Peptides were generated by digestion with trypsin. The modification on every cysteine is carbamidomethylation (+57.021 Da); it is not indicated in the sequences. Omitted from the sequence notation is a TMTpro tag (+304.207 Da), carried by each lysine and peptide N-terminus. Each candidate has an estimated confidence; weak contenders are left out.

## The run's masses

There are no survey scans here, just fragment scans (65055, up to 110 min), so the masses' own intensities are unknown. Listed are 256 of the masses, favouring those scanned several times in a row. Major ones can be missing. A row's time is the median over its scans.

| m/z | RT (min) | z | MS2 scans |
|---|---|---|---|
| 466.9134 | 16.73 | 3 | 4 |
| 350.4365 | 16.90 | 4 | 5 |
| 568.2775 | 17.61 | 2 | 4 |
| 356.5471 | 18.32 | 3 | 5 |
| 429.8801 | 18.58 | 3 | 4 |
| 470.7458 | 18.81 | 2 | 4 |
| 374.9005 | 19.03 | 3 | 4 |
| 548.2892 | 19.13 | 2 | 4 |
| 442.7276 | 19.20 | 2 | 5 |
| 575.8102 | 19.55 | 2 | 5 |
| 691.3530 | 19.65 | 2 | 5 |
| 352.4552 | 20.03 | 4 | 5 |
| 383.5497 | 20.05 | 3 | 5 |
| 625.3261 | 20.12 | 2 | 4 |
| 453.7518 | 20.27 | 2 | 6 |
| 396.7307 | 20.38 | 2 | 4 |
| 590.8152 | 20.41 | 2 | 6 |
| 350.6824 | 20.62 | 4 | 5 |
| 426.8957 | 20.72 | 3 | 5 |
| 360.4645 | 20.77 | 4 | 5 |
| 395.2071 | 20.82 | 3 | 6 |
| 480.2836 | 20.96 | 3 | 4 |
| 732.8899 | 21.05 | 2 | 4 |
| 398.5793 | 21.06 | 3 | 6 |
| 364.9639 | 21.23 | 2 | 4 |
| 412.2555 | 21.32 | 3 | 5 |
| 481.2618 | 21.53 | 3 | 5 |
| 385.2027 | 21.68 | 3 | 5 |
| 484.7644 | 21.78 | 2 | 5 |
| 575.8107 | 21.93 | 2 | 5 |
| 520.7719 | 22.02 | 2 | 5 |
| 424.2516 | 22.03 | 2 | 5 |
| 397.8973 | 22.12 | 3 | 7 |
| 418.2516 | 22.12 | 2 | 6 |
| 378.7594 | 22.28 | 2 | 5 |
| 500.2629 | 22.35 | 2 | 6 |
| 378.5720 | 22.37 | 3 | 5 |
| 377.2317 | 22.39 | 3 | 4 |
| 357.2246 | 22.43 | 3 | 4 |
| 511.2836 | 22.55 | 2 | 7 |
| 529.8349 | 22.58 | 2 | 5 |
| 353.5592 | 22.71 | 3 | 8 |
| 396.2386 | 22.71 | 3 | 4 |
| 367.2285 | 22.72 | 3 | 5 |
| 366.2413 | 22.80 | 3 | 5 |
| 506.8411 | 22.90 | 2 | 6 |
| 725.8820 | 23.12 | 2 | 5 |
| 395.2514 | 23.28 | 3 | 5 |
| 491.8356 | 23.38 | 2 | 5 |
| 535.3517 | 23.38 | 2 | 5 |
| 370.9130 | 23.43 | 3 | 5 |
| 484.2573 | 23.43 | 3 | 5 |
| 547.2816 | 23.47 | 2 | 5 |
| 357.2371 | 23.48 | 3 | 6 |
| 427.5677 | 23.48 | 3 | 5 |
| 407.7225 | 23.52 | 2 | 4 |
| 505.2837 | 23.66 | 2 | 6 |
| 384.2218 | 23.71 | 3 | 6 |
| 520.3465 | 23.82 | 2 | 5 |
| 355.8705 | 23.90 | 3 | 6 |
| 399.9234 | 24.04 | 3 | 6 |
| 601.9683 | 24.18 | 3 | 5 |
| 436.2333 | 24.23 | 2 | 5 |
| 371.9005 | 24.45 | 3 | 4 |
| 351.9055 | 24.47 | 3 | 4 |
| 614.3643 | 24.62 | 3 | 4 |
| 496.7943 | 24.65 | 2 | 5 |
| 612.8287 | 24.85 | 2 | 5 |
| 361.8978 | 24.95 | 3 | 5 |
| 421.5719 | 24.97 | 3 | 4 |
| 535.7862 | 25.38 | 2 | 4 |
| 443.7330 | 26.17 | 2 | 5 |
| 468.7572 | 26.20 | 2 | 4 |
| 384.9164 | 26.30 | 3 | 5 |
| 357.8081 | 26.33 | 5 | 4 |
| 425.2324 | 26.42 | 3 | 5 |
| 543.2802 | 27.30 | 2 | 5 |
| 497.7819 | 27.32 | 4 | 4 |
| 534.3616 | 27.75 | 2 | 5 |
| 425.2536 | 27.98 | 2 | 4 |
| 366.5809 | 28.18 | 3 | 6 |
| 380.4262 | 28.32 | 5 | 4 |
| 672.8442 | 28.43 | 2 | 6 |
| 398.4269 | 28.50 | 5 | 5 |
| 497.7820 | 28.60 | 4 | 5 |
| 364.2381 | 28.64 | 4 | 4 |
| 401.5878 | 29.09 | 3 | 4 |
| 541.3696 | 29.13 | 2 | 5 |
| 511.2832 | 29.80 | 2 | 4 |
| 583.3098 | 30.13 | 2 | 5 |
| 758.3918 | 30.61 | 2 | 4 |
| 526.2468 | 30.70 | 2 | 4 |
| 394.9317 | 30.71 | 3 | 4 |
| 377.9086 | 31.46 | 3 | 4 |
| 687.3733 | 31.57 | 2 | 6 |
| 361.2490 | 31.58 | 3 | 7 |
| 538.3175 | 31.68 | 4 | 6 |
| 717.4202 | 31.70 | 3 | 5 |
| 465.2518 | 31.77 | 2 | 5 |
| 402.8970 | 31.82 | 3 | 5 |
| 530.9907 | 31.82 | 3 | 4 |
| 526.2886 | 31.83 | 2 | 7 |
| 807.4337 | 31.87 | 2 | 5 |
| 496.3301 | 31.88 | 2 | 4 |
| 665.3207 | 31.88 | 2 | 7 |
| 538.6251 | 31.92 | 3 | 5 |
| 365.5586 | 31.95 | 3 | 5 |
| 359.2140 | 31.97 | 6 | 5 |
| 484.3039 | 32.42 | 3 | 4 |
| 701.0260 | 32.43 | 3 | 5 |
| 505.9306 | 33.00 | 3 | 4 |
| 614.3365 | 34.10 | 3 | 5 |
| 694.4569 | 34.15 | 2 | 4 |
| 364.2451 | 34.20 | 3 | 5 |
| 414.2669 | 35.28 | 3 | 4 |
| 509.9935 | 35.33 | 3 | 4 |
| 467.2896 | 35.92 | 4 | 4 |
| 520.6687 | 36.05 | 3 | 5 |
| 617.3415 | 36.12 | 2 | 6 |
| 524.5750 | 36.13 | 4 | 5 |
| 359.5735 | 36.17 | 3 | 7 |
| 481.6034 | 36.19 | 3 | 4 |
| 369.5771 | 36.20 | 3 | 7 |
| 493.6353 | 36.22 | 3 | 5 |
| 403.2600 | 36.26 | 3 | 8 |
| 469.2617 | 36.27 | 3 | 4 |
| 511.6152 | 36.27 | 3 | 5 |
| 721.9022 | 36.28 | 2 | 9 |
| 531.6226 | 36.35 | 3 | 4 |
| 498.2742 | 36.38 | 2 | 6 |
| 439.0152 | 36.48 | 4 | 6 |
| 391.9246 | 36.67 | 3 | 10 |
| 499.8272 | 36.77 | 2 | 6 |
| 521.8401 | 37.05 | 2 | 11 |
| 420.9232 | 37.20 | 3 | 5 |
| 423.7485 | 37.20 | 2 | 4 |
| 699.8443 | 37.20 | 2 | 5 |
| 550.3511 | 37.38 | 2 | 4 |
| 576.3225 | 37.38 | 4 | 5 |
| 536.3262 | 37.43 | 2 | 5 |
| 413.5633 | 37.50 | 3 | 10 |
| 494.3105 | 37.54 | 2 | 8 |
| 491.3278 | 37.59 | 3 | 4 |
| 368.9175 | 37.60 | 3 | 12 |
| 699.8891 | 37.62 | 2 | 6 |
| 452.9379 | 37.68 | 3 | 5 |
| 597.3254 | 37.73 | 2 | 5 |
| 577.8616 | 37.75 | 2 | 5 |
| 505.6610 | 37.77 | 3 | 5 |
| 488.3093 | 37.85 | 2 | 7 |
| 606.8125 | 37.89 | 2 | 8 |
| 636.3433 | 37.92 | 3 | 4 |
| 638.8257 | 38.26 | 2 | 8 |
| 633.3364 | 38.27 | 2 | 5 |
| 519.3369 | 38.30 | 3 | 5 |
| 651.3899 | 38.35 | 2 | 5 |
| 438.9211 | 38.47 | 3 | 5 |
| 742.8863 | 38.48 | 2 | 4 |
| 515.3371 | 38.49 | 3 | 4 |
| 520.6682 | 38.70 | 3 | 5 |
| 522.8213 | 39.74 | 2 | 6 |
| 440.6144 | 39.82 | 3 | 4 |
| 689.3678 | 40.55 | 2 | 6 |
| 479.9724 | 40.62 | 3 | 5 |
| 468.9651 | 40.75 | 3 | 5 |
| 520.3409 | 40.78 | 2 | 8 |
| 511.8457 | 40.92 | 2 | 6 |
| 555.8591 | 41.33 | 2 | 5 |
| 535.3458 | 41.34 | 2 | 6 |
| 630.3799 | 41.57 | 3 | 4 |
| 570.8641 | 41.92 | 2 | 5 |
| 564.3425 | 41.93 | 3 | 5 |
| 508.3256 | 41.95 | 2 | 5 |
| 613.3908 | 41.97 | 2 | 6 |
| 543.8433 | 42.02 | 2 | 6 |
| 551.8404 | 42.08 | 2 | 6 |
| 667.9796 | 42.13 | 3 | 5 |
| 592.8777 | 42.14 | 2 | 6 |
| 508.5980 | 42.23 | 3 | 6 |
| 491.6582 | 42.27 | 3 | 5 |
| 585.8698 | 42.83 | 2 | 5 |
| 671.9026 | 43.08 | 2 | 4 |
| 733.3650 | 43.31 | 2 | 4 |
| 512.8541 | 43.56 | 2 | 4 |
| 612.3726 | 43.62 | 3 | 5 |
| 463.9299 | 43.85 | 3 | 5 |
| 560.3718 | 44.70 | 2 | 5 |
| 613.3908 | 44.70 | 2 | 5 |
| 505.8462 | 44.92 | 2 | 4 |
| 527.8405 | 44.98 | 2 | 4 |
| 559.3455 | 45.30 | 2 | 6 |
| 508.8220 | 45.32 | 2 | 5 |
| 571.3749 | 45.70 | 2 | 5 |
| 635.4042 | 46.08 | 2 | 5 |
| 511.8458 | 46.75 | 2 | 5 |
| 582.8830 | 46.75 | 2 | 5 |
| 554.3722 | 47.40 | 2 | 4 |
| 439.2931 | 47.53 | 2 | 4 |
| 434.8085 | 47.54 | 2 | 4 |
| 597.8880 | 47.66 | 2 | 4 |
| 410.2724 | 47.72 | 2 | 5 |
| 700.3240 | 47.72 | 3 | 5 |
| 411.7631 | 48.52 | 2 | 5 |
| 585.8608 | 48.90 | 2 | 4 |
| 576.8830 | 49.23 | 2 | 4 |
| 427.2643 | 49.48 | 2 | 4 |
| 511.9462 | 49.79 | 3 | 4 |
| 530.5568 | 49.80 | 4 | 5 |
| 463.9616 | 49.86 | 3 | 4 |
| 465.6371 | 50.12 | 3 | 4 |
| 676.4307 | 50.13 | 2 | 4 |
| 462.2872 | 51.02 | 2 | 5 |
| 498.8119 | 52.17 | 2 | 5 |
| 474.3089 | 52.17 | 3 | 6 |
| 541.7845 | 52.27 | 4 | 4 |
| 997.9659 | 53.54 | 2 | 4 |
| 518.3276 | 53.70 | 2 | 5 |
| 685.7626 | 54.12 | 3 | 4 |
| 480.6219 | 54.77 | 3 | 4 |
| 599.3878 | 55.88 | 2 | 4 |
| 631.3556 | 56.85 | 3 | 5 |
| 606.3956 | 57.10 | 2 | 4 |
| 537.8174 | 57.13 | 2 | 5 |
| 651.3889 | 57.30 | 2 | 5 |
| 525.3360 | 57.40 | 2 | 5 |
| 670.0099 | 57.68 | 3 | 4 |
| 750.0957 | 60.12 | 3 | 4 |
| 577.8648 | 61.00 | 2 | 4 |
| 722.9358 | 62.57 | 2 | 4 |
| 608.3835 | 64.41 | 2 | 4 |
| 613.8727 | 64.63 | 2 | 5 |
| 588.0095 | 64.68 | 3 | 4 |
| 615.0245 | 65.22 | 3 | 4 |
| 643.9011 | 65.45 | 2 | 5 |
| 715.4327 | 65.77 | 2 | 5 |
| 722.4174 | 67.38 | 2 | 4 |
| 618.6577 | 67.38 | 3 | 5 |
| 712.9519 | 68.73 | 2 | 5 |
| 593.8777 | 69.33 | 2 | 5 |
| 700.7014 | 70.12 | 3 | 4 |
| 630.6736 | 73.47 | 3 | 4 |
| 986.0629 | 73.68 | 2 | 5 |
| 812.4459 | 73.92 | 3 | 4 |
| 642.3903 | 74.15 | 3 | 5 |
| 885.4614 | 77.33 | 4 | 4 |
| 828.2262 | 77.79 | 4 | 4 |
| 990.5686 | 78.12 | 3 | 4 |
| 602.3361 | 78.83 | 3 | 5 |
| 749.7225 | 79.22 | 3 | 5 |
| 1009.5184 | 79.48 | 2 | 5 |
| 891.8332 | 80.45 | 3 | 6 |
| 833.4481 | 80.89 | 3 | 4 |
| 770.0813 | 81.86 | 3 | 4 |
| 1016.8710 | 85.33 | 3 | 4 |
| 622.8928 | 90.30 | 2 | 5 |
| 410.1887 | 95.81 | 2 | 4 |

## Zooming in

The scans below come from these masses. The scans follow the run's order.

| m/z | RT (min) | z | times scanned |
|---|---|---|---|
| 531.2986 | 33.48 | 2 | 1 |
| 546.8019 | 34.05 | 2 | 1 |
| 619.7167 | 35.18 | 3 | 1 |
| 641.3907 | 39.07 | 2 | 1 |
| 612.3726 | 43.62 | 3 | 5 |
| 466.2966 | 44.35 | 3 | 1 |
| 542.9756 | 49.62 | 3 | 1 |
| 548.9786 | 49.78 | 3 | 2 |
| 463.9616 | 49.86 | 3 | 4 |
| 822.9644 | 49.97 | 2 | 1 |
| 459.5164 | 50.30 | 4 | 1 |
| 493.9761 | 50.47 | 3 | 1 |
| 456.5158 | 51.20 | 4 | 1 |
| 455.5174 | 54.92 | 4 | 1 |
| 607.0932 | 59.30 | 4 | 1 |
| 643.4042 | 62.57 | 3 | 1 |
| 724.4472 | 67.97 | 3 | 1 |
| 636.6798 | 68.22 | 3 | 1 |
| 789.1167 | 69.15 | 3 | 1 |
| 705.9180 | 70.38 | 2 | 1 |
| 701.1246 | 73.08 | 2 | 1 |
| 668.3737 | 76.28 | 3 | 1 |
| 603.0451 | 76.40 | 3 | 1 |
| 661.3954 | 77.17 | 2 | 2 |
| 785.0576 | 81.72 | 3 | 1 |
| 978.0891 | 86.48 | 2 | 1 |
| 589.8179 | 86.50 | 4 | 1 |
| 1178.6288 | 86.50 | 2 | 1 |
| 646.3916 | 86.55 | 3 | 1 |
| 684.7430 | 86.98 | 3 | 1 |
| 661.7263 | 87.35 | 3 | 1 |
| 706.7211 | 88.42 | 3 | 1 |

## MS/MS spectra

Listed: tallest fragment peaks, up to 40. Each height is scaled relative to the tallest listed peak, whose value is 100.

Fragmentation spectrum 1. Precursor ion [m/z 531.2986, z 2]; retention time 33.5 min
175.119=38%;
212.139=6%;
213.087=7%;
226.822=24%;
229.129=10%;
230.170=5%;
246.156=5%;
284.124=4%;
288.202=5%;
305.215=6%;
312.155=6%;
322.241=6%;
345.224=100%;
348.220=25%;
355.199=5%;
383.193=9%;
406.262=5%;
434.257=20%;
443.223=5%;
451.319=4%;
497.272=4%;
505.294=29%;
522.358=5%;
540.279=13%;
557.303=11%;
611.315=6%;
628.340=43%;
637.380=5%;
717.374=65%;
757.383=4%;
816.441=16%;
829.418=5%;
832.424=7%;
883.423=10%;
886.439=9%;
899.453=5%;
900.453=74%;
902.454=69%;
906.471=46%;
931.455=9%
Leading candidate: EAPDVAR (confidence 99%)
Fragment annotation: y_1 at 175.119; y_2 at 246.156; y_3 at 345.224; y_5 at 557.303; y_6 at 628.340; b_1 at 434.257; b_2 at 505.294; b_4 at 717.374; b_5 at 816.441; y_2-NH3 at 229.129; y_4-NH3 at 443.223; y_5-NH3 at 540.279; y_6-NH3 at 611.315; a_1 at 406.262; internal-PD at 213.087; internal-APD at 284.124; internal-PDV at 312.155; internal-APDV at 383.193; tag ion at 305.215

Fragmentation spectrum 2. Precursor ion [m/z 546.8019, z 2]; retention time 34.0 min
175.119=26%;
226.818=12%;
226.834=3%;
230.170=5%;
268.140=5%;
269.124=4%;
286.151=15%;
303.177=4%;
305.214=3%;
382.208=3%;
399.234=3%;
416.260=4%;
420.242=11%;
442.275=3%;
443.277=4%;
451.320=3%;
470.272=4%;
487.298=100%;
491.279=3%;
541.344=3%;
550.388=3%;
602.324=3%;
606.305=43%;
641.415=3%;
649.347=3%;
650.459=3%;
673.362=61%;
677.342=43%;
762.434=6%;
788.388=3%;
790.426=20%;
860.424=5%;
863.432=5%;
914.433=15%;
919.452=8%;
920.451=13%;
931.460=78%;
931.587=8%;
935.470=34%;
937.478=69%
Leading candidate: DADALQR (confidence 99%)
Fragment annotation: y_1 at 175.119; y_2 at 303.177; y_3 at 416.260; y_4 at 487.298; y_5 at 602.324; y_6 at 673.362; b_1 at 420.242; b_2 at 491.279; b_3 at 606.305; b_4 at 677.342; b_5 at 790.426; y_2-NH3 at 286.151; y_3-NH3 at 399.234; y_4-NH3 at 470.272; a_4 at 649.347; a_5 at 762.434; tag ion at 305.214

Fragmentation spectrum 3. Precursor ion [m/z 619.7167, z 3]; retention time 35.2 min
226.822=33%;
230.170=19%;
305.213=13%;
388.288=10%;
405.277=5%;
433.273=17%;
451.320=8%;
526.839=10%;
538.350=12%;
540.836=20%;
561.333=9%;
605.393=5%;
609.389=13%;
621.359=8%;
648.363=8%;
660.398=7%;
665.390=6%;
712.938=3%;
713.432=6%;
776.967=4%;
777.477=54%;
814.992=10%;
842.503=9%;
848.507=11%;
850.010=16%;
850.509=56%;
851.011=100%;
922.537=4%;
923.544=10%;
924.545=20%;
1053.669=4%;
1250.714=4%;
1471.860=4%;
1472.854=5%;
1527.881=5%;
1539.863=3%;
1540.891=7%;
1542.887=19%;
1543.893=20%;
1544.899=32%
Leading candidate: QQSKPAASK (confidence 99%)
Fragment annotation: y_1 at 451.320; y_2 at 538.350; y_3 at 609.389; y_5 at 777.477; y_6++ at 605.393; y_8++ at 712.938; b_1 at 433.273; b_2 at 561.333; b_3 at 648.363; b_4++ at 540.836; b_7++ at 660.398; a_1 at 405.277; tag ion at 305.213

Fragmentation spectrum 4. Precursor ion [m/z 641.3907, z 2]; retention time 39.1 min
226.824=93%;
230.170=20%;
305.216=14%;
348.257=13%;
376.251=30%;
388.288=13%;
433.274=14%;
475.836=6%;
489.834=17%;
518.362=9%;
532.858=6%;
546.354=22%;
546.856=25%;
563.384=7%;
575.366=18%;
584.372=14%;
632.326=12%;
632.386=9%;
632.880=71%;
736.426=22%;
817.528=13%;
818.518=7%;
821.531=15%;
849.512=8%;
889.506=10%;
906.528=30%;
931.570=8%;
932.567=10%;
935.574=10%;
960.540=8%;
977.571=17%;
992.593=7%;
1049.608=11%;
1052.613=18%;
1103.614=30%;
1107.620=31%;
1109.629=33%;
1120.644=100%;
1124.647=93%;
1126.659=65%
Leading candidate: AGLKNGN (confidence 90%)
Fragment annotation: y_4 at 736.426; y_5 at 849.512; y_6 at 906.528; b_1 at 376.251; b_2 at 433.274; b_3 at 546.354; b_4++ at 489.834; b_5++ at 546.856; b_6++ at 575.366; y_6-NH3 at 889.506; a_1 at 348.257; a_3 at 518.362; p-H2O++ at 632.386; p-NH3++ at 632.880; tag ion at 305.216

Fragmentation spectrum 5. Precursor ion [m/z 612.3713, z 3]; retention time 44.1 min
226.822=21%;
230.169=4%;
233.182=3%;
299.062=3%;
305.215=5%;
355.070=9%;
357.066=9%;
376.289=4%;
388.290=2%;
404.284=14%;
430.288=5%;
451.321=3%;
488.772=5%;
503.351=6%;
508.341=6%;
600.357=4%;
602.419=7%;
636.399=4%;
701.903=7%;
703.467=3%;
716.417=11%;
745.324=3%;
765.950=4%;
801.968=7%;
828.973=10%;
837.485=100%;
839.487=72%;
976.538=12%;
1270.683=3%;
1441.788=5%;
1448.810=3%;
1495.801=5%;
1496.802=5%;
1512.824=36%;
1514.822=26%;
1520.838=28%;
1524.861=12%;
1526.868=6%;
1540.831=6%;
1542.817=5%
Leading candidate: VVVTRPGGEQGK (confidence 99%)
Fragment annotation: y_1 at 451.321; y_2 at 508.341; y_3 at 636.399; y_7 at 976.538; y_7++ at 488.772; y_11++ at 716.417; b_1 at 404.284; b_2 at 503.351; b_3 at 602.419; b_4 at 703.467; b_5++ at 430.288; b_9++ at 600.357; a_1 at 376.289; tag ion at 305.215

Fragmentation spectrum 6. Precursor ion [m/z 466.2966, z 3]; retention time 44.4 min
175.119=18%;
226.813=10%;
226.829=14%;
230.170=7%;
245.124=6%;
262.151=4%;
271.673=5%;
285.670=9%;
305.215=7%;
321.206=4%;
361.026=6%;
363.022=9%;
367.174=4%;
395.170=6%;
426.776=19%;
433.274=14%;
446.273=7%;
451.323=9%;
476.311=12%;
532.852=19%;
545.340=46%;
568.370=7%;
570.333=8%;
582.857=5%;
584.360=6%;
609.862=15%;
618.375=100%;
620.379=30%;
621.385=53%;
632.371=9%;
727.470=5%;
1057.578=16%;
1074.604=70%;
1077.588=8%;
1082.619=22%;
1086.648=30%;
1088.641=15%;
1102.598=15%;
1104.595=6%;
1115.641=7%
Leading candidate: VKDIASR (confidence 65%); else KLVDASR (confidence 5%)
Fragment annotation under the best match: y_1 at 175.119; y_2 at 262.151; y_4 at 446.273; b_3++ at 476.311; b_4++ at 532.852; b_5++ at 568.370; y_2-NH3 at 245.124; tag ion at 305.215

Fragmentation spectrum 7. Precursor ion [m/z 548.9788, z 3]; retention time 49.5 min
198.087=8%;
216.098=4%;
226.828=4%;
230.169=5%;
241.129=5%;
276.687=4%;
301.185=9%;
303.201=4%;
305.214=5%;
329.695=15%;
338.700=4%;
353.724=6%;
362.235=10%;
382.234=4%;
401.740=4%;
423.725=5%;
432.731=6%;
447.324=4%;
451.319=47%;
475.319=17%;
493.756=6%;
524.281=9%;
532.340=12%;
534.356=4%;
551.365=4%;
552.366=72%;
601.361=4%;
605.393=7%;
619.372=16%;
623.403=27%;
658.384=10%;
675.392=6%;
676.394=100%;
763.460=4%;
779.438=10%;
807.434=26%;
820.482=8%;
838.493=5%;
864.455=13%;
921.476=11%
Leading candidate: GIGSGMGGTATK (confidence 99%)
Fragment annotation: y_1 at 451.319; y_2 at 552.366; y_2++ at 276.687; y_3 at 623.403; y_6 at 838.493; b_1 at 362.235; b_2 at 475.319; b_3 at 532.340; b_4 at 619.372; b_5 at 676.394; b_6 at 807.434; b_7 at 864.455; b_8 at 921.476; y_2-H2O at 534.356; y_3-H2O at 605.393; y_3-H2O++ at 303.201; y_4-H2O++ at 353.724; y_5-H2O at 763.460; y_5-H2O++ at 382.234; y_6-H2O at 820.482; b_4-H2O at 601.361; b_5-H2O at 658.384; a_2 at 447.324; a_6 at 779.438; internal-GGT-H2O at 198.087; internal-GGT at 216.098; tag ion at 305.214

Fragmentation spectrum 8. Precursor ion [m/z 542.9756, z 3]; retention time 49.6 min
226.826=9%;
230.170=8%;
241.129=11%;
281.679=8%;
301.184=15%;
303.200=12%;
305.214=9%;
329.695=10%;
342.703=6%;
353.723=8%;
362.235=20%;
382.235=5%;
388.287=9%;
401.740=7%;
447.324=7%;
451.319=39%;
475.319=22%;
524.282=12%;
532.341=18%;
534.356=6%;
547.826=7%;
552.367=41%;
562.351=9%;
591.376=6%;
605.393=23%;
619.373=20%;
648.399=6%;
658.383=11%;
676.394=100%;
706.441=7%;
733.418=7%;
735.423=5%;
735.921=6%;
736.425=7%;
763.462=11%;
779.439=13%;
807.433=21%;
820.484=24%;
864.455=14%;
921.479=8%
Leading candidate: GIGSGMGGT(-h2o)ATK (confidence 50%); else GIGSGMGGTAT(-h2o)K (confidence 25%)
Fragment annotation under the best match: y_1 at 451.319; y_2 at 552.367; y_4 at 706.441; y_4++ at 353.723; y_5 at 763.462; y_5++ at 382.235; y_6 at 820.484; b_1 at 362.235; b_2 at 475.319; b_3 at 532.341; b_4 at 619.373; b_5 at 676.394; b_6 at 807.433; b_7 at 864.455; b_8 at 921.479; y_2-H2O at 534.356; y_3-H2O at 605.393; y_3-H2O++ at 303.200; y_6-H2O++ at 401.740; b_5-H2O at 658.383; a_2 at 447.324; a_4 at 591.376; a_5 at 648.399; a_6 at 779.439; tag ion at 305.214

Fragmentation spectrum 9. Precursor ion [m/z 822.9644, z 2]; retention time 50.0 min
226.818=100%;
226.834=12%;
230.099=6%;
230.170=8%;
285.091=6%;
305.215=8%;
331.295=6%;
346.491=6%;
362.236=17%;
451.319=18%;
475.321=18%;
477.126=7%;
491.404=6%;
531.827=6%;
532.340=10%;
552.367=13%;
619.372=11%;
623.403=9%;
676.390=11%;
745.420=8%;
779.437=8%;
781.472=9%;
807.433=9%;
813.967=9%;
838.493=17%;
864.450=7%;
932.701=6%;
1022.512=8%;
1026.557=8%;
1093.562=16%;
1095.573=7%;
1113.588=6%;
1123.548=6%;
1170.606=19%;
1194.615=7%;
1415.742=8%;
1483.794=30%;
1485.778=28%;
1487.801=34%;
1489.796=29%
Same neutral mass as scan 7, in a different charge state and at about the same time. The peaks in common include scan 7's b_4, b_5, b_6, b_7, y_1, y_2, y_3 and y_6.
Leading candidate: GIGSGMGGTATK (confidence 99%)
Fragment annotation: y_1 at 451.319; y_2 at 552.367; y_3 at 623.403; y_5 at 781.472; y_6 at 838.493; y_8 at 1026.557; y_9 at 1113.588; y_10 at 1170.606; b_1 at 362.236; b_2 at 475.321; b_3 at 532.340; b_4 at 619.372; b_5 at 676.390; b_6 at 807.433; b_7 at 864.450; b_10 at 1093.562; b_11 at 1194.615; y_9-H2O at 1095.573; a_6 at 779.437; tag ion at 305.215

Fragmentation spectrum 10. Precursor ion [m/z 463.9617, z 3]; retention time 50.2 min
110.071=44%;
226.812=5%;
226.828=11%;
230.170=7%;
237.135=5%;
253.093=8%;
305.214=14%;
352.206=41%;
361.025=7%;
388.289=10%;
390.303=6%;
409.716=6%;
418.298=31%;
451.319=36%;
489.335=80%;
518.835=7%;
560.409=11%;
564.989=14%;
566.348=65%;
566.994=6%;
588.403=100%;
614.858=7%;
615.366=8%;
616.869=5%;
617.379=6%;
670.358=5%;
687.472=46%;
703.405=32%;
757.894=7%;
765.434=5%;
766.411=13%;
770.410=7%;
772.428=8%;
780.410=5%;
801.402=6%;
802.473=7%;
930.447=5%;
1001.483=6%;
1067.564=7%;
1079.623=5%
Leading candidate: LAVVHDK (confidence 99%)
Fragment annotation: y_1 at 451.319; y_2 at 566.348; y_3 at 703.405; y_3++ at 352.206; y_4 at 802.473; b_1 at 418.298; b_2 at 489.335; b_3 at 588.403; b_4 at 687.472; a_1 at 390.303; a_3 at 560.409; internal-VH at 237.135; internal-HD at 253.093; imm(H) at 110.071; tag ion at 305.214

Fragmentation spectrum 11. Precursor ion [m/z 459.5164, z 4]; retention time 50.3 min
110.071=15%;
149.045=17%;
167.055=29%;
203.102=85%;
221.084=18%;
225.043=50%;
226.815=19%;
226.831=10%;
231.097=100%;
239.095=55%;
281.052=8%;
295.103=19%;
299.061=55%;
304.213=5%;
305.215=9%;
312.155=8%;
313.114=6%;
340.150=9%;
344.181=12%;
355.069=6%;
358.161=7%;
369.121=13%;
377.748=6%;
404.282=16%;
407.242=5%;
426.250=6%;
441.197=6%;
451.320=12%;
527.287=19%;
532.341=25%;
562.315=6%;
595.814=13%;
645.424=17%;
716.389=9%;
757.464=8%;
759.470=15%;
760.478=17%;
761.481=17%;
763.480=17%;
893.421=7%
Leading candidate: VQLHW(ox)DEKR (confidence 75%)
Fragment annotation: y_2++ at 304.213; y_4++ at 426.250; y_5++ at 527.287; y_6++ at 595.814; y_8++ at 716.389; b_1 at 404.282; b_2 at 532.341; b_3 at 645.424; imm(H) at 110.071; tag ion at 305.215

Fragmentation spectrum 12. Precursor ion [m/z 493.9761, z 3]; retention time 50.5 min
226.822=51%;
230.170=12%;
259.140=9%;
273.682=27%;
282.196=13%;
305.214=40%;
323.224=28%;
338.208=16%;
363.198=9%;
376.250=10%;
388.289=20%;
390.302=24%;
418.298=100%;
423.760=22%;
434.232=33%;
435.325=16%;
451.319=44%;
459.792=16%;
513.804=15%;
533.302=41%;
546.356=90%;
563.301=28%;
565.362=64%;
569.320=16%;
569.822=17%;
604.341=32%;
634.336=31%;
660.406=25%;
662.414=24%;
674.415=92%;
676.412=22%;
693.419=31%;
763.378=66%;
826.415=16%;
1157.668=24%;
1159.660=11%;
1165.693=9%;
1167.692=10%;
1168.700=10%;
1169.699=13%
Leading candidate: IQQIQNK (confidence 98%)
Fragment annotation: y_1 at 451.319; y_2 at 565.362; y_3 at 693.419; b_1 at 418.298; b_2 at 546.356; b_3 at 674.415; a_1 at 390.302; tag ion at 305.214

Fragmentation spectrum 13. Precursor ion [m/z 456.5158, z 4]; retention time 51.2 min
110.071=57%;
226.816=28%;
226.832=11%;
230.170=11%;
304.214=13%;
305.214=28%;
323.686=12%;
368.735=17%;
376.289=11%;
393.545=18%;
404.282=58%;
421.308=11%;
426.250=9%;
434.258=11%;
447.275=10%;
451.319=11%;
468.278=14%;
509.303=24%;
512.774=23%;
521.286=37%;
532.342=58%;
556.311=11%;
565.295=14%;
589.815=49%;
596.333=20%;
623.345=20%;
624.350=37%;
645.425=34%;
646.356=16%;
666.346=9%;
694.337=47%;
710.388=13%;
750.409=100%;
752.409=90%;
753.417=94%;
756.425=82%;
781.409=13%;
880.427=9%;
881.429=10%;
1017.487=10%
Leading candidate: VQLHW(kyn)DEKR (confidence 90%)
Fragment annotation: y_2++ at 304.214; y_3++ at 368.735; y_4++ at 426.250; y_5++ at 521.286; y_6++ at 589.815; y_6+++ at 393.545; y_7++ at 646.356; y_8++ at 710.388; b_1 at 404.282; b_2 at 532.342; b_3 at 645.425; y_5-NH3++ at 512.774; a_1 at 376.289; imm(H) at 110.071; tag ion at 305.214

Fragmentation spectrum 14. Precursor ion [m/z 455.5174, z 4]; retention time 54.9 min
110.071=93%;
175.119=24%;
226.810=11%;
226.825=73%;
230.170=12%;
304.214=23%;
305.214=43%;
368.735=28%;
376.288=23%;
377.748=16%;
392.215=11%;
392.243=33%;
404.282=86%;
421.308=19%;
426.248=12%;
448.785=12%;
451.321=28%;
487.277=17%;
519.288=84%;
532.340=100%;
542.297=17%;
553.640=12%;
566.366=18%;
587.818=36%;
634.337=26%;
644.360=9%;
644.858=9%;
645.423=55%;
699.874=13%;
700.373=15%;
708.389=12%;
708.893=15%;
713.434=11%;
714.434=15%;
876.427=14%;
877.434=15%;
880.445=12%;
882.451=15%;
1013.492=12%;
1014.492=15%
Compared with scan 13, the neutral mass is about 3.99 Da lighter. Recurring here: scan 13's b_1, b_2, b_3, y_2++, y_3++ and y_4++. Moved by the same mass, divided by the ion's charge: scan 13's y_5++ to 519.288, y_6++ to 587.818, y_6+++ to 392.215, y_7++ to 644.360, y_8++ to 708.389.
Leading candidate: VQLHWDEKR (confidence 99%)
Fragment annotation: y_1 at 175.119; y_2++ at 304.214; y_3++ at 368.735; y_4++ at 426.248; y_5++ at 519.288; y_6++ at 587.818; y_6+++ at 392.215; y_7++ at 644.360; y_8++ at 708.389; b_1 at 404.282; b_2 at 532.340; b_3 at 645.423; b_6++ at 542.297; y_8-NH3++ at 699.874; a_1 at 376.288; imm(H) at 110.071; tag ion at 305.214; y_7++ isotope at 644.858; y_8-NH3++ isotope at 700.373; y_8++ isotope at 708.893

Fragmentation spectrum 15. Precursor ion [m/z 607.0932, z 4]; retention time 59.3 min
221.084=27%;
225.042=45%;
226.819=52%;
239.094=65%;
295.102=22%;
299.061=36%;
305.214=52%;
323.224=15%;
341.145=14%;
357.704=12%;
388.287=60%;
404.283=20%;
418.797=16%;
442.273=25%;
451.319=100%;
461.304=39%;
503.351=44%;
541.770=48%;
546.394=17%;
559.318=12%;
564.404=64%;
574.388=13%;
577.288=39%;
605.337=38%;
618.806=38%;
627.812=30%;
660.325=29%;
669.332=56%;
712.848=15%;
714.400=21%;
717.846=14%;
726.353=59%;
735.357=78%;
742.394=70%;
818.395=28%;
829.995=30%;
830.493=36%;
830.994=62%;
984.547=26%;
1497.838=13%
Leading candidate: unknown

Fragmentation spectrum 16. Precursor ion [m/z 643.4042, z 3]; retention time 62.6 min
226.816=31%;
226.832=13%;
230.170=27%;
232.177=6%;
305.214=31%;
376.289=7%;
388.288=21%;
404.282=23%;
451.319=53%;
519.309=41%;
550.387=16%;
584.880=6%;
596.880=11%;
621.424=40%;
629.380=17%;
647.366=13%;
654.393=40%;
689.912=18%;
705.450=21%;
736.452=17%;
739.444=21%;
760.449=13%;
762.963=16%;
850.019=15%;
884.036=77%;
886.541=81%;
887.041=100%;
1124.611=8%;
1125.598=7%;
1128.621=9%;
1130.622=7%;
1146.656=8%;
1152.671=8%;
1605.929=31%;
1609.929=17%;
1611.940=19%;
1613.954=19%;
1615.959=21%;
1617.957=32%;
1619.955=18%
Leading candidate: VDQLKDAVK (confidence 99%)
Fragment annotation: y_1 at 451.319; y_2 at 550.387; y_3 at 621.424; y_4 at 736.452; y_5++ at 584.880; y_7++ at 705.450; y_8++ at 762.963; b_1 at 404.282; b_2 at 519.309; b_3 at 647.366; b_4 at 760.449; b_5++ at 596.880; b_6++ at 654.393; b_7++ at 689.912; b_8++ at 739.444; a_1 at 376.289; tag ion at 305.214

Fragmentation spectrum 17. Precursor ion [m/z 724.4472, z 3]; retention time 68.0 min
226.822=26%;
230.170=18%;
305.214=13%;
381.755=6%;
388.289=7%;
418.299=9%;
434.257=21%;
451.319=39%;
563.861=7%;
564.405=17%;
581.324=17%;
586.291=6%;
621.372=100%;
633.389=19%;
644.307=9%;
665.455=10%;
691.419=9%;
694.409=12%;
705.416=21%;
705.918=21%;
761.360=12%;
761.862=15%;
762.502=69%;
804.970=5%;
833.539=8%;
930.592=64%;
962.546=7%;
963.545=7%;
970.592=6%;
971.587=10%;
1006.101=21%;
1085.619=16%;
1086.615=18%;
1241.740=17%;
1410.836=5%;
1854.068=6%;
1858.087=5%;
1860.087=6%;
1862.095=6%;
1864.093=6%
Leading candidate: EFIKDPAPTLK (confidence 99%)
Fragment annotation: y_1 at 451.319; y_2 at 564.405; y_3 at 665.455; y_4 at 762.502; y_4++ at 381.755; y_5 at 833.539; y_6 at 930.592; b_1 at 434.257; b_2 at 581.324; b_3 at 694.409; b_4++ at 563.861; b_5 at 1241.740; b_5++ at 621.372; b_7++ at 705.416; tag ion at 305.214; b_7++ isotope at 705.918

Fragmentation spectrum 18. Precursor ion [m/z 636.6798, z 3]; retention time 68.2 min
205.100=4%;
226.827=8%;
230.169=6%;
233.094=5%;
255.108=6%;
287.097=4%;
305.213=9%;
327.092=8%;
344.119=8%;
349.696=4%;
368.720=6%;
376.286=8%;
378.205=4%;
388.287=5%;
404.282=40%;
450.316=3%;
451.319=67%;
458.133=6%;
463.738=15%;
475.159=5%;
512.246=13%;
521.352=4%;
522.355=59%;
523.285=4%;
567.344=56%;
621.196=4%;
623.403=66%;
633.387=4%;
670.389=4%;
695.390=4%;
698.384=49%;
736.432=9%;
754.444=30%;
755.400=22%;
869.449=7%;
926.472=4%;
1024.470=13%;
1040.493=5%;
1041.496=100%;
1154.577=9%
Leading candidate: VYMGNGDIMTAK (confidence 99%)
Fragment annotation: y_1 at 451.319; y_2 at 522.355; y_3 at 623.403; y_4 at 754.444; b_1 at 404.282; b_2 at 567.344; b_3 at 698.384; b_4 at 755.400; b_5 at 869.449; b_6 at 926.472; b_7 at 1041.496; b_8 at 1154.577; y_4-H2O at 736.432; y_4-H2O++ at 368.720; b_7-NH3 at 1024.470; a_1 at 376.286; a_3 at 670.389; internal-MT-CO at 205.100; internal-MT at 233.094; internal-NGD at 287.097; internal-GNGD at 344.119; tag ion at 305.213

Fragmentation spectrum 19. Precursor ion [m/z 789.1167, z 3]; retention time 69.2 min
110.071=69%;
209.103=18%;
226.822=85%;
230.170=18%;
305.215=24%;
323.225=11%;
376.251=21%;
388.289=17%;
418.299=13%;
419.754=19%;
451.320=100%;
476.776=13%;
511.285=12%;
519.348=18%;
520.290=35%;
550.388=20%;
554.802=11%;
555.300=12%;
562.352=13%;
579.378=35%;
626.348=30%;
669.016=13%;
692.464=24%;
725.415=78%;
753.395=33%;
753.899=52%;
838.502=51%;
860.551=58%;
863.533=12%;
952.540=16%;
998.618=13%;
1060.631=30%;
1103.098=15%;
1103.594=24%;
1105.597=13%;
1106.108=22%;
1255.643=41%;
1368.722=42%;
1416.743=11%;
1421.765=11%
Leading candidate: ASYVLNSSELHAPLQK (confidence 99%)
Fragment annotation: y_1 at 451.320; y_2 at 579.378; y_3 at 692.464; y_5 at 860.551; b_1 at 376.251; b_3 at 626.348; b_4 at 725.415; b_5 at 838.502; b_6 at 952.540; b_9 at 1255.643; b_10 at 1368.722; b_11++ at 753.395; y_2-NH3 at 562.352; internal-HA at 209.103; imm(H) at 110.071; tag ion at 305.215; b_11++ isotope at 753.899

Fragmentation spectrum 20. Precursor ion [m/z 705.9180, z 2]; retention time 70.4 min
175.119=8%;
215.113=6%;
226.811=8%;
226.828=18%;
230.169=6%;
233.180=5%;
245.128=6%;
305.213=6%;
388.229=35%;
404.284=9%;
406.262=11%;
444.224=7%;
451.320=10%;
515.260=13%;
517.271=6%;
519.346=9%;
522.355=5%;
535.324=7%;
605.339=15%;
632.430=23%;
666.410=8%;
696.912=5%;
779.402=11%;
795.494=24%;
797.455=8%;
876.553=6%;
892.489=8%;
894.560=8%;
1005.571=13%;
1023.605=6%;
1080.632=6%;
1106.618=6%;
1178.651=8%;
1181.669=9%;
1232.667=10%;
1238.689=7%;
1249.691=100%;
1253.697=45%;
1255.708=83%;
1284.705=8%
Leading candidate: TLLYVEGVGR (confidence 99%)
Fragment annotation: y_1 at 175.119; y_4 at 388.229; y_5 at 517.271; y_7 at 779.402; y_8 at 892.489; y_9 at 1005.571; b_1 at 406.262; b_2 at 519.346; b_3 at 632.430; b_4 at 795.494; b_5 at 894.560; b_6 at 1023.605; b_7 at 1080.632; y_2-NH3 at 215.113; b_5-H2O at 876.553; p-H2O++ at 696.912; tag ion at 305.213

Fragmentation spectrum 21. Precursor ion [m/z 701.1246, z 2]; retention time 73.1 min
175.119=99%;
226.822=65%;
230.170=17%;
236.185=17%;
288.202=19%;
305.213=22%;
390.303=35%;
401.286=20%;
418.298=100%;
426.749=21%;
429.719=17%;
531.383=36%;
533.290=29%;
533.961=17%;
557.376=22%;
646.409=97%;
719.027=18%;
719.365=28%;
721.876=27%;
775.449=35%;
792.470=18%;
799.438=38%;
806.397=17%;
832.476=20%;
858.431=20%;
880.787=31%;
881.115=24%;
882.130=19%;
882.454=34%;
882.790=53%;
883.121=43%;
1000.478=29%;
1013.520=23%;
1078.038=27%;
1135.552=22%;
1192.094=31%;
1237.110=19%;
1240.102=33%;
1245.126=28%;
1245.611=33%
Leading candidate: no reliable match

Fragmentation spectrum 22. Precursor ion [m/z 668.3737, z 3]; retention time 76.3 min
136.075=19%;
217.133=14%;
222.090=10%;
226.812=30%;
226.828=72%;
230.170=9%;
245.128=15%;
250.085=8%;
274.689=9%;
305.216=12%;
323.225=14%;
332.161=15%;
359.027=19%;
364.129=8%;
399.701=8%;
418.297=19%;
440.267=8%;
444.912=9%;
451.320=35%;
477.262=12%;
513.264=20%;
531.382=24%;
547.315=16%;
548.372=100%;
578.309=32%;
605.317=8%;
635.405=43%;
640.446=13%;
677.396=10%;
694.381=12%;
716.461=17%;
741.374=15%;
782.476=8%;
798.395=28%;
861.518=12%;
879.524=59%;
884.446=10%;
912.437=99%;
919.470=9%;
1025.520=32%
Leading candidate: GDTYGNLVPFSPK (confidence 99%)
Fragment annotation: y_1 at 451.320; y_2 at 548.372; y_2++ at 274.689; y_3 at 635.405; y_4 at 782.476; y_5 at 879.524; y_5++ at 440.267; b_2 at 477.262; b_3 at 578.309; b_4 at 741.374; b_5 at 798.395; b_6 at 912.437; b_7 at 1025.520; y_5-H2O at 861.518; a_6 at 884.446; internal-PF-CO at 217.133; internal-PF at 245.128; internal-PFS at 332.161; imm(Y) at 136.075; tag ion at 305.216

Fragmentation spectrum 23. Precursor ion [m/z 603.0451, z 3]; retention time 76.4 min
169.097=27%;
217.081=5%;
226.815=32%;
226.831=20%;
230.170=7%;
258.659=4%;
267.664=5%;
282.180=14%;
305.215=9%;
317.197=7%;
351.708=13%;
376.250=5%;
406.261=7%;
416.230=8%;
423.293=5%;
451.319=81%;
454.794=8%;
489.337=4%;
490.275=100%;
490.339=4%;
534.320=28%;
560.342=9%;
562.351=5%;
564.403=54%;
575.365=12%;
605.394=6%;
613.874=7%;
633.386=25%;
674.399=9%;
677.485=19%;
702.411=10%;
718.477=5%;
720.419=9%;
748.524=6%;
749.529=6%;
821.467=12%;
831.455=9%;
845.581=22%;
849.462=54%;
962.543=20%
Leading candidate: TQVSELPAIIK (confidence 99%)
Fragment annotation: y_1 at 451.319; y_2 at 564.403; y_3 at 677.485; y_4 at 748.524; y_5 at 845.581; y_5++ at 423.293; b_1 at 406.261; b_2 at 534.320; b_3 at 633.386; b_4 at 720.419; b_5 at 849.462; b_6 at 962.543; b_4-H2O at 702.411; b_5-H2O at 831.455; a_3 at 605.394; a_5 at 821.467; internal-PA at 169.097; internal-SE at 217.081; internal-LPA at 282.180; tag ion at 305.215

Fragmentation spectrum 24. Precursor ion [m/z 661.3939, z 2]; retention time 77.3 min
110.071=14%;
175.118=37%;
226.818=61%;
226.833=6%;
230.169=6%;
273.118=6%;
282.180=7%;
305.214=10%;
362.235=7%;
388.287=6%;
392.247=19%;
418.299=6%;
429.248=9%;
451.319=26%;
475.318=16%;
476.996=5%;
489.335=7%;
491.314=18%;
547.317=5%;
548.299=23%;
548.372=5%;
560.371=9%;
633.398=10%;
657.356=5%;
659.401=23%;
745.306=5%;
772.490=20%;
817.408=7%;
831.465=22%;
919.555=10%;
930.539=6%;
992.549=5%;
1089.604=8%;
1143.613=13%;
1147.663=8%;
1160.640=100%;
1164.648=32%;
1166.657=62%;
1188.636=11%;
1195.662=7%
Leading candidate: SVPAIFLDR (confidence 99%)
Fragment annotation: y_1 at 175.118; y_7 at 831.465; y_8 at 930.539; b_1 at 392.247; b_2 at 491.314; b_4 at 659.401; b_5 at 772.490; b_6 at 919.555; b_8 at 1147.663; y_2-NH3 at 273.118; a_3 at 560.371; internal-PAI at 282.180; internal-PAIF at 429.248; internal-PAIFLD at 657.356; tag ion at 305.214

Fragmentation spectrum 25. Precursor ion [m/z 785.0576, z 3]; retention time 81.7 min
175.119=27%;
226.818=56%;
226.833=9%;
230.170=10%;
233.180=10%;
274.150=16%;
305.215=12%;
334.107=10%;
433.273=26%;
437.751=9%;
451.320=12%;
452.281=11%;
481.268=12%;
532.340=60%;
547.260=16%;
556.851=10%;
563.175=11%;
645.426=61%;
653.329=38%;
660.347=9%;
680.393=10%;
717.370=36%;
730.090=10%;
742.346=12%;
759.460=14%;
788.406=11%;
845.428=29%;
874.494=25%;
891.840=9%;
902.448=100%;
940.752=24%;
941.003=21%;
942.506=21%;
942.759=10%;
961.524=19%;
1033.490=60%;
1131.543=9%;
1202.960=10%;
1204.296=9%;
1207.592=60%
Leading candidate: QVINDSMDIMGGAGISMGPR (confidence 99%)
Fragment annotation: y_1 at 175.119; y_5 at 547.260; y_6 at 660.347; y_7 at 717.370; y_8 at 788.406; y_9 at 845.428; y_10 at 902.448; y_11 at 1033.490; b_1 at 433.273; b_2 at 532.340; b_3 at 645.426; b_4 at 759.460; b_5 at 874.494; b_6 at 961.524; b_8 at 1207.592; internal-DSM at 334.107; tag ion at 305.215

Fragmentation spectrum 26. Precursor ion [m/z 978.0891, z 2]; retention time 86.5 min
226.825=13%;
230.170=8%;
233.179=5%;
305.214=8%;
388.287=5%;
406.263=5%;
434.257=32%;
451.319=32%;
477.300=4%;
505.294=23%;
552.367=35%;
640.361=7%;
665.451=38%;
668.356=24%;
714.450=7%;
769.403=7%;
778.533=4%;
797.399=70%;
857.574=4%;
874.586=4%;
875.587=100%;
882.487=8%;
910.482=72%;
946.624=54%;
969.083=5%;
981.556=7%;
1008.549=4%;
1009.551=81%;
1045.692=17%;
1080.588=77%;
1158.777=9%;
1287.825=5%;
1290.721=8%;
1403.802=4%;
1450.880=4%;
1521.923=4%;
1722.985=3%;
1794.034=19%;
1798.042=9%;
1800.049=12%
Leading candidate: EAYELVAPILTK (confidence 99%)
Fragment annotation: y_1 at 451.319; y_2 at 552.367; y_3 at 665.451; y_4 at 778.533; y_5 at 875.587; y_6 at 946.624; y_7 at 1045.692; y_8 at 1158.777; y_9 at 1287.825; y_10 at 1450.880; y_11 at 1521.923; b_1 at 434.257; b_2 at 505.294; b_3 at 668.356; b_4 at 797.399; b_5 at 910.482; b_6 at 1009.551; b_7 at 1080.588; b_9 at 1290.721; b_10 at 1403.802; y_5-H2O at 857.574; a_1 at 406.263; a_2 at 477.300; a_3 at 640.361; a_4 at 769.403; a_5 at 882.487; a_6 at 981.556; p-H2O++ at 969.083; tag ion at 305.214

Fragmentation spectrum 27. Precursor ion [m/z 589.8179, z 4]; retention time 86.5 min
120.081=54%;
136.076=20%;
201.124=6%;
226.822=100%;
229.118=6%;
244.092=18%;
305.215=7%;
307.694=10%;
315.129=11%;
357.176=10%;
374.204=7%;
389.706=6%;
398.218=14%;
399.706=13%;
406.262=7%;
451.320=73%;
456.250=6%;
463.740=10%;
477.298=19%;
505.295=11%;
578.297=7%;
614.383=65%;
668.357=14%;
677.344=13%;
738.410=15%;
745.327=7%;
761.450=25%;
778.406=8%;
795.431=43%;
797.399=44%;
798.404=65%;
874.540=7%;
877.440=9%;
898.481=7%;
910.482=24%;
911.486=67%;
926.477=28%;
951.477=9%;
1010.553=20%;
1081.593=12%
Leading candidate: TANFGMLDQAEIFYK (confidence 99%)
Fragment annotation: y_1 at 451.320; y_2 at 614.383; y_2++ at 307.694; y_3 at 761.450; y_4 at 874.540; b_1 at 406.262; b_2 at 477.298; b_4 at 738.410; b_5 at 795.431; b_6 at 926.477; b_5-NH3 at 778.406; a_6 at 898.481; internal-LD-CO at 201.124; internal-LD at 229.118; internal-DQ at 244.092; internal-DQA at 315.129; internal-LDQ at 357.176; imm(F) at 120.081; imm(Y) at 136.076; tag ion at 305.215

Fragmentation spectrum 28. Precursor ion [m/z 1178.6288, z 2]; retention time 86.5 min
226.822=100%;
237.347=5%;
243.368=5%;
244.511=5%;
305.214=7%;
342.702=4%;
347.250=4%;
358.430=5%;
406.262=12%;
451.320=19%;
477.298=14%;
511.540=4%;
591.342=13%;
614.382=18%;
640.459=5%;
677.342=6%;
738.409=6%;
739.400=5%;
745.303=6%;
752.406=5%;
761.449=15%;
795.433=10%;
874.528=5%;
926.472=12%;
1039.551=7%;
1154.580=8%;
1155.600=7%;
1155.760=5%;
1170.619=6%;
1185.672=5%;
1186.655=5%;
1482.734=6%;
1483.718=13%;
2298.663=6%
Same neutral mass as scan 27, in a different charge state and at about the same time. Shared peaks include scan 27's b_2, b_4, b_5, b_6, y_1, y_2, y_3 and y_4.
Leading candidate: TANFGMLDQAEIFYK (confidence 99%)
Fragment annotation: y_1 at 451.320; y_2 at 614.382; y_3 at 761.449; y_4 at 874.528; b_1 at 406.262; b_2 at 477.298; b_3 at 591.342; b_4 at 738.409; b_5 at 795.433; b_6 at 926.472; b_7 at 1039.551; b_8 at 1154.580; tag ion at 305.214

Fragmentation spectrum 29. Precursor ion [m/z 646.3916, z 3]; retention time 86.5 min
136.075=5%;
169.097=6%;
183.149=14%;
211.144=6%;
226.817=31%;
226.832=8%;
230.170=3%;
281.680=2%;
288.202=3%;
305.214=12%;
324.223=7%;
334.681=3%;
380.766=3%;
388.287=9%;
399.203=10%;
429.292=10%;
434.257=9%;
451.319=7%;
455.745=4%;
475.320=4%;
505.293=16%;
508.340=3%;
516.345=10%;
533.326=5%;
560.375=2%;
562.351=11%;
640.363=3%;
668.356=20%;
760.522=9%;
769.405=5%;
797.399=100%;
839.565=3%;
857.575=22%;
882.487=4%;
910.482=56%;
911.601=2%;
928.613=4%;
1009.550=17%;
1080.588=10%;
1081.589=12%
Against scan 26, the neutral mass is about 18.01 Da lighter. Shared peaks include that scan's b_1, b_2, b_3, b_4, b_5, b_6, b_7 and y_1. Moved by the same mass: scan 26's y_4 to 760.522, y_5 to 857.575, y_6 to 928.613.
Leading candidate: EAYELVAPILT(-h2o)K (confidence 90%)
Fragment annotation: y_1 at 451.319; y_3++ at 324.223; y_4 at 760.522; y_4++ at 380.766; y_5 at 857.575; y_5++ at 429.292; y_6 at 928.613; b_1 at 434.257; b_2 at 505.293; b_3 at 668.356; b_4 at 797.399; b_5 at 910.482; b_6 at 1009.550; b_7 at 1080.588; y_2-H2O at 516.345; y_5-H2O at 839.565; a_3 at 640.363; a_4 at 769.405; a_5 at 882.487; internal-AP at 169.097; internal-PI-CO at 183.149; internal-PI at 211.144; imm(Y) at 136.075; tag ion at 305.214; b_7 isotope at 1081.589

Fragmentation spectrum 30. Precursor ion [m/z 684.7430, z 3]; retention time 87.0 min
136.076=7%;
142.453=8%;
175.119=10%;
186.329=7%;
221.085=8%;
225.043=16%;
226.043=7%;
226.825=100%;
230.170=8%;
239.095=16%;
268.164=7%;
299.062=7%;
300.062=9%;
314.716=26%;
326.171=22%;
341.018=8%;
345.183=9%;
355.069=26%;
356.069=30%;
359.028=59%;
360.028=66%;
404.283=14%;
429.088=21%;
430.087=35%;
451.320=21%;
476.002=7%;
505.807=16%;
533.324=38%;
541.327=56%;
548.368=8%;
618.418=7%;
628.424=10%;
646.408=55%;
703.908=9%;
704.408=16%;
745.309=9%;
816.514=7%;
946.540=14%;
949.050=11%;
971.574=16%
Leading candidate: VEIPIDAPGIDALLRR (confidence 90%)
Fragment annotation: y_1 at 175.119; y_5 at 628.424; y_5++ at 314.716; y_9++ at 505.807; y_10++ at 541.327; y_13++ at 703.908; b_1 at 404.283; b_2 at 533.324; b_3 at 646.408; b_6 at 971.574; a_3 at 618.418; internal-PGI at 268.164; internal-PID at 326.171

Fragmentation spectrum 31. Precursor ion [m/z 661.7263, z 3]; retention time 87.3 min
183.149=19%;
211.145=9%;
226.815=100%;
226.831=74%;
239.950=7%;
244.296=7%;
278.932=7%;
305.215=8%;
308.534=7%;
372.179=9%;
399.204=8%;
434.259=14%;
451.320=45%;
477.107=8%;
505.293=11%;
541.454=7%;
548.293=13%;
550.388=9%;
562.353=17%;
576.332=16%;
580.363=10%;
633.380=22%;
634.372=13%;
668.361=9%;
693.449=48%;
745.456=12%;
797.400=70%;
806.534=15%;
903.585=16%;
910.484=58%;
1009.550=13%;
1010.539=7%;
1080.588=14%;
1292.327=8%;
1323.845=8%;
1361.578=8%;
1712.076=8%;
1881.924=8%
Relative to scan 26, this peptide measures about 27.99 Da heavier. Recurring here: that scan's b_1, b_2, b_3, b_4, b_5, b_6, b_7 and y_1. Moved by the same mass: scan 26's y_2 to 580.363, y_3 to 693.449, y_4 to 806.534, y_5 to 903.585.
Leading candidate: EAYELVAPILT(fo)K (confidence 90%)
Fragment annotation: y_1 at 451.320; y_2 at 580.363; y_3 at 693.449; y_4 at 806.534; y_5 at 903.585; b_1 at 434.259; b_2 at 505.293; b_3 at 668.361; b_4 at 797.400; b_5 at 910.484; b_6 at 1009.550; b_7 at 1080.588; y_2-H2O at 562.353; internal-PI-CO at 183.149; internal-PI at 211.145; tag ion at 305.215

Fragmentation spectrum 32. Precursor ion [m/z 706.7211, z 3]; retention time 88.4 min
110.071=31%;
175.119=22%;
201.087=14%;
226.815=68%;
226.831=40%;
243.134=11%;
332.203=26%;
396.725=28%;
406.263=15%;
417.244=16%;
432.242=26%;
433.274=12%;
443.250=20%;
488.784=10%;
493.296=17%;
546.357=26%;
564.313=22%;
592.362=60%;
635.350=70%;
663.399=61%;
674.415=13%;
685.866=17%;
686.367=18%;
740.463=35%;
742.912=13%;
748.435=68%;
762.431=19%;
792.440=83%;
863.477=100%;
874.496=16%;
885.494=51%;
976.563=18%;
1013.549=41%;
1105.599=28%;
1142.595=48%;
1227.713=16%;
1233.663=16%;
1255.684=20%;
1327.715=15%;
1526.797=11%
Leading candidate: TSVAEAIEQHLAFLER (confidence 99%)
Fragment annotation: y_1 at 175.119; y_3 at 417.244; y_4 at 564.313; y_5 at 635.350; y_6 at 748.435; y_7 at 885.494; y_7++ at 443.250; y_8 at 1013.549; y_9 at 1142.595; y_10 at 1255.684; y_13 at 1526.797; b_1 at 406.263; b_2 at 493.296; b_3 at 592.362; b_4 at 663.399; b_5 at 792.440; b_6 at 863.477; b_7 at 976.563; b_8 at 1105.599; b_9 at 1233.663; b_10++ at 685.866; internal-AE at 201.087; internal-IE at 243.134; imm(H) at 110.071; b_10++ isotope at 686.367

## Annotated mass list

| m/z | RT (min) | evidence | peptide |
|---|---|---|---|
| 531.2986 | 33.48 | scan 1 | EAPDVAR |
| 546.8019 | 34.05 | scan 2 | DADALQR |
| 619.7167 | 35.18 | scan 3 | QQSKPAASK |
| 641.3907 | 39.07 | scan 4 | AGLKNGN |
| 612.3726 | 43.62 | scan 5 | VVVTRPGGEQGK |
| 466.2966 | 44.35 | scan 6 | VKDIASR (uncertain) |
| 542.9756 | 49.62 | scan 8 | GIGSGMGGT(-h2o)ATK (only a guess) |
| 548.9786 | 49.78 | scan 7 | GIGSGMGGTATK |
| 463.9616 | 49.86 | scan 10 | LAVVHDK |
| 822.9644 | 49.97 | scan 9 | GIGSGMGGTATK |
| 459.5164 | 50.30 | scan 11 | VQLHW(ox)DEKR (uncertain) |
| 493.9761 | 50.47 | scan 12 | IQQIQNK |
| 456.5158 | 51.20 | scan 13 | VQLHW(kyn)DEKR |
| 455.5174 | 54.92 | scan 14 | VQLHWDEKR |
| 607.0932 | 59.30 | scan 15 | unassigned |
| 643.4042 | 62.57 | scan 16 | VDQLKDAVK |
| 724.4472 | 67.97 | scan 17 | EFIKDPAPTLK |
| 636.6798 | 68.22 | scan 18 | VYMGNGDIMTAK |
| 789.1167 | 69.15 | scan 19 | ASYVLNSSELHAPLQK |
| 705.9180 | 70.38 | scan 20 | TLLYVEGVGR |
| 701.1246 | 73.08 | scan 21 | unassigned |
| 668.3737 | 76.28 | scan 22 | GDTYGNLVPFSPK |
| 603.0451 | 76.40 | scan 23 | TQVSELPAIIK |
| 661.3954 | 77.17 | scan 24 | SVPAIFLDR |
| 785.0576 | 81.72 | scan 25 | QVINDSMDIMGGAGISMGPR |
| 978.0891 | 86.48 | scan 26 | EAYELVAPILTK |
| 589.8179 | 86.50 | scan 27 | TANFGMLDQAEIFYK |
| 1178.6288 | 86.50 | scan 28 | TANFGMLDQAEIFYK |
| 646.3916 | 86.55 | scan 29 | EAYELVAPILT(-h2o)K |
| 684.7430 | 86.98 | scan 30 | VEIPIDAPGIDALLRR |
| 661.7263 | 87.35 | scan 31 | EAYELVAPILT(fo)K |
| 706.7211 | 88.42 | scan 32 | TSVAEAIEQHLAFLER |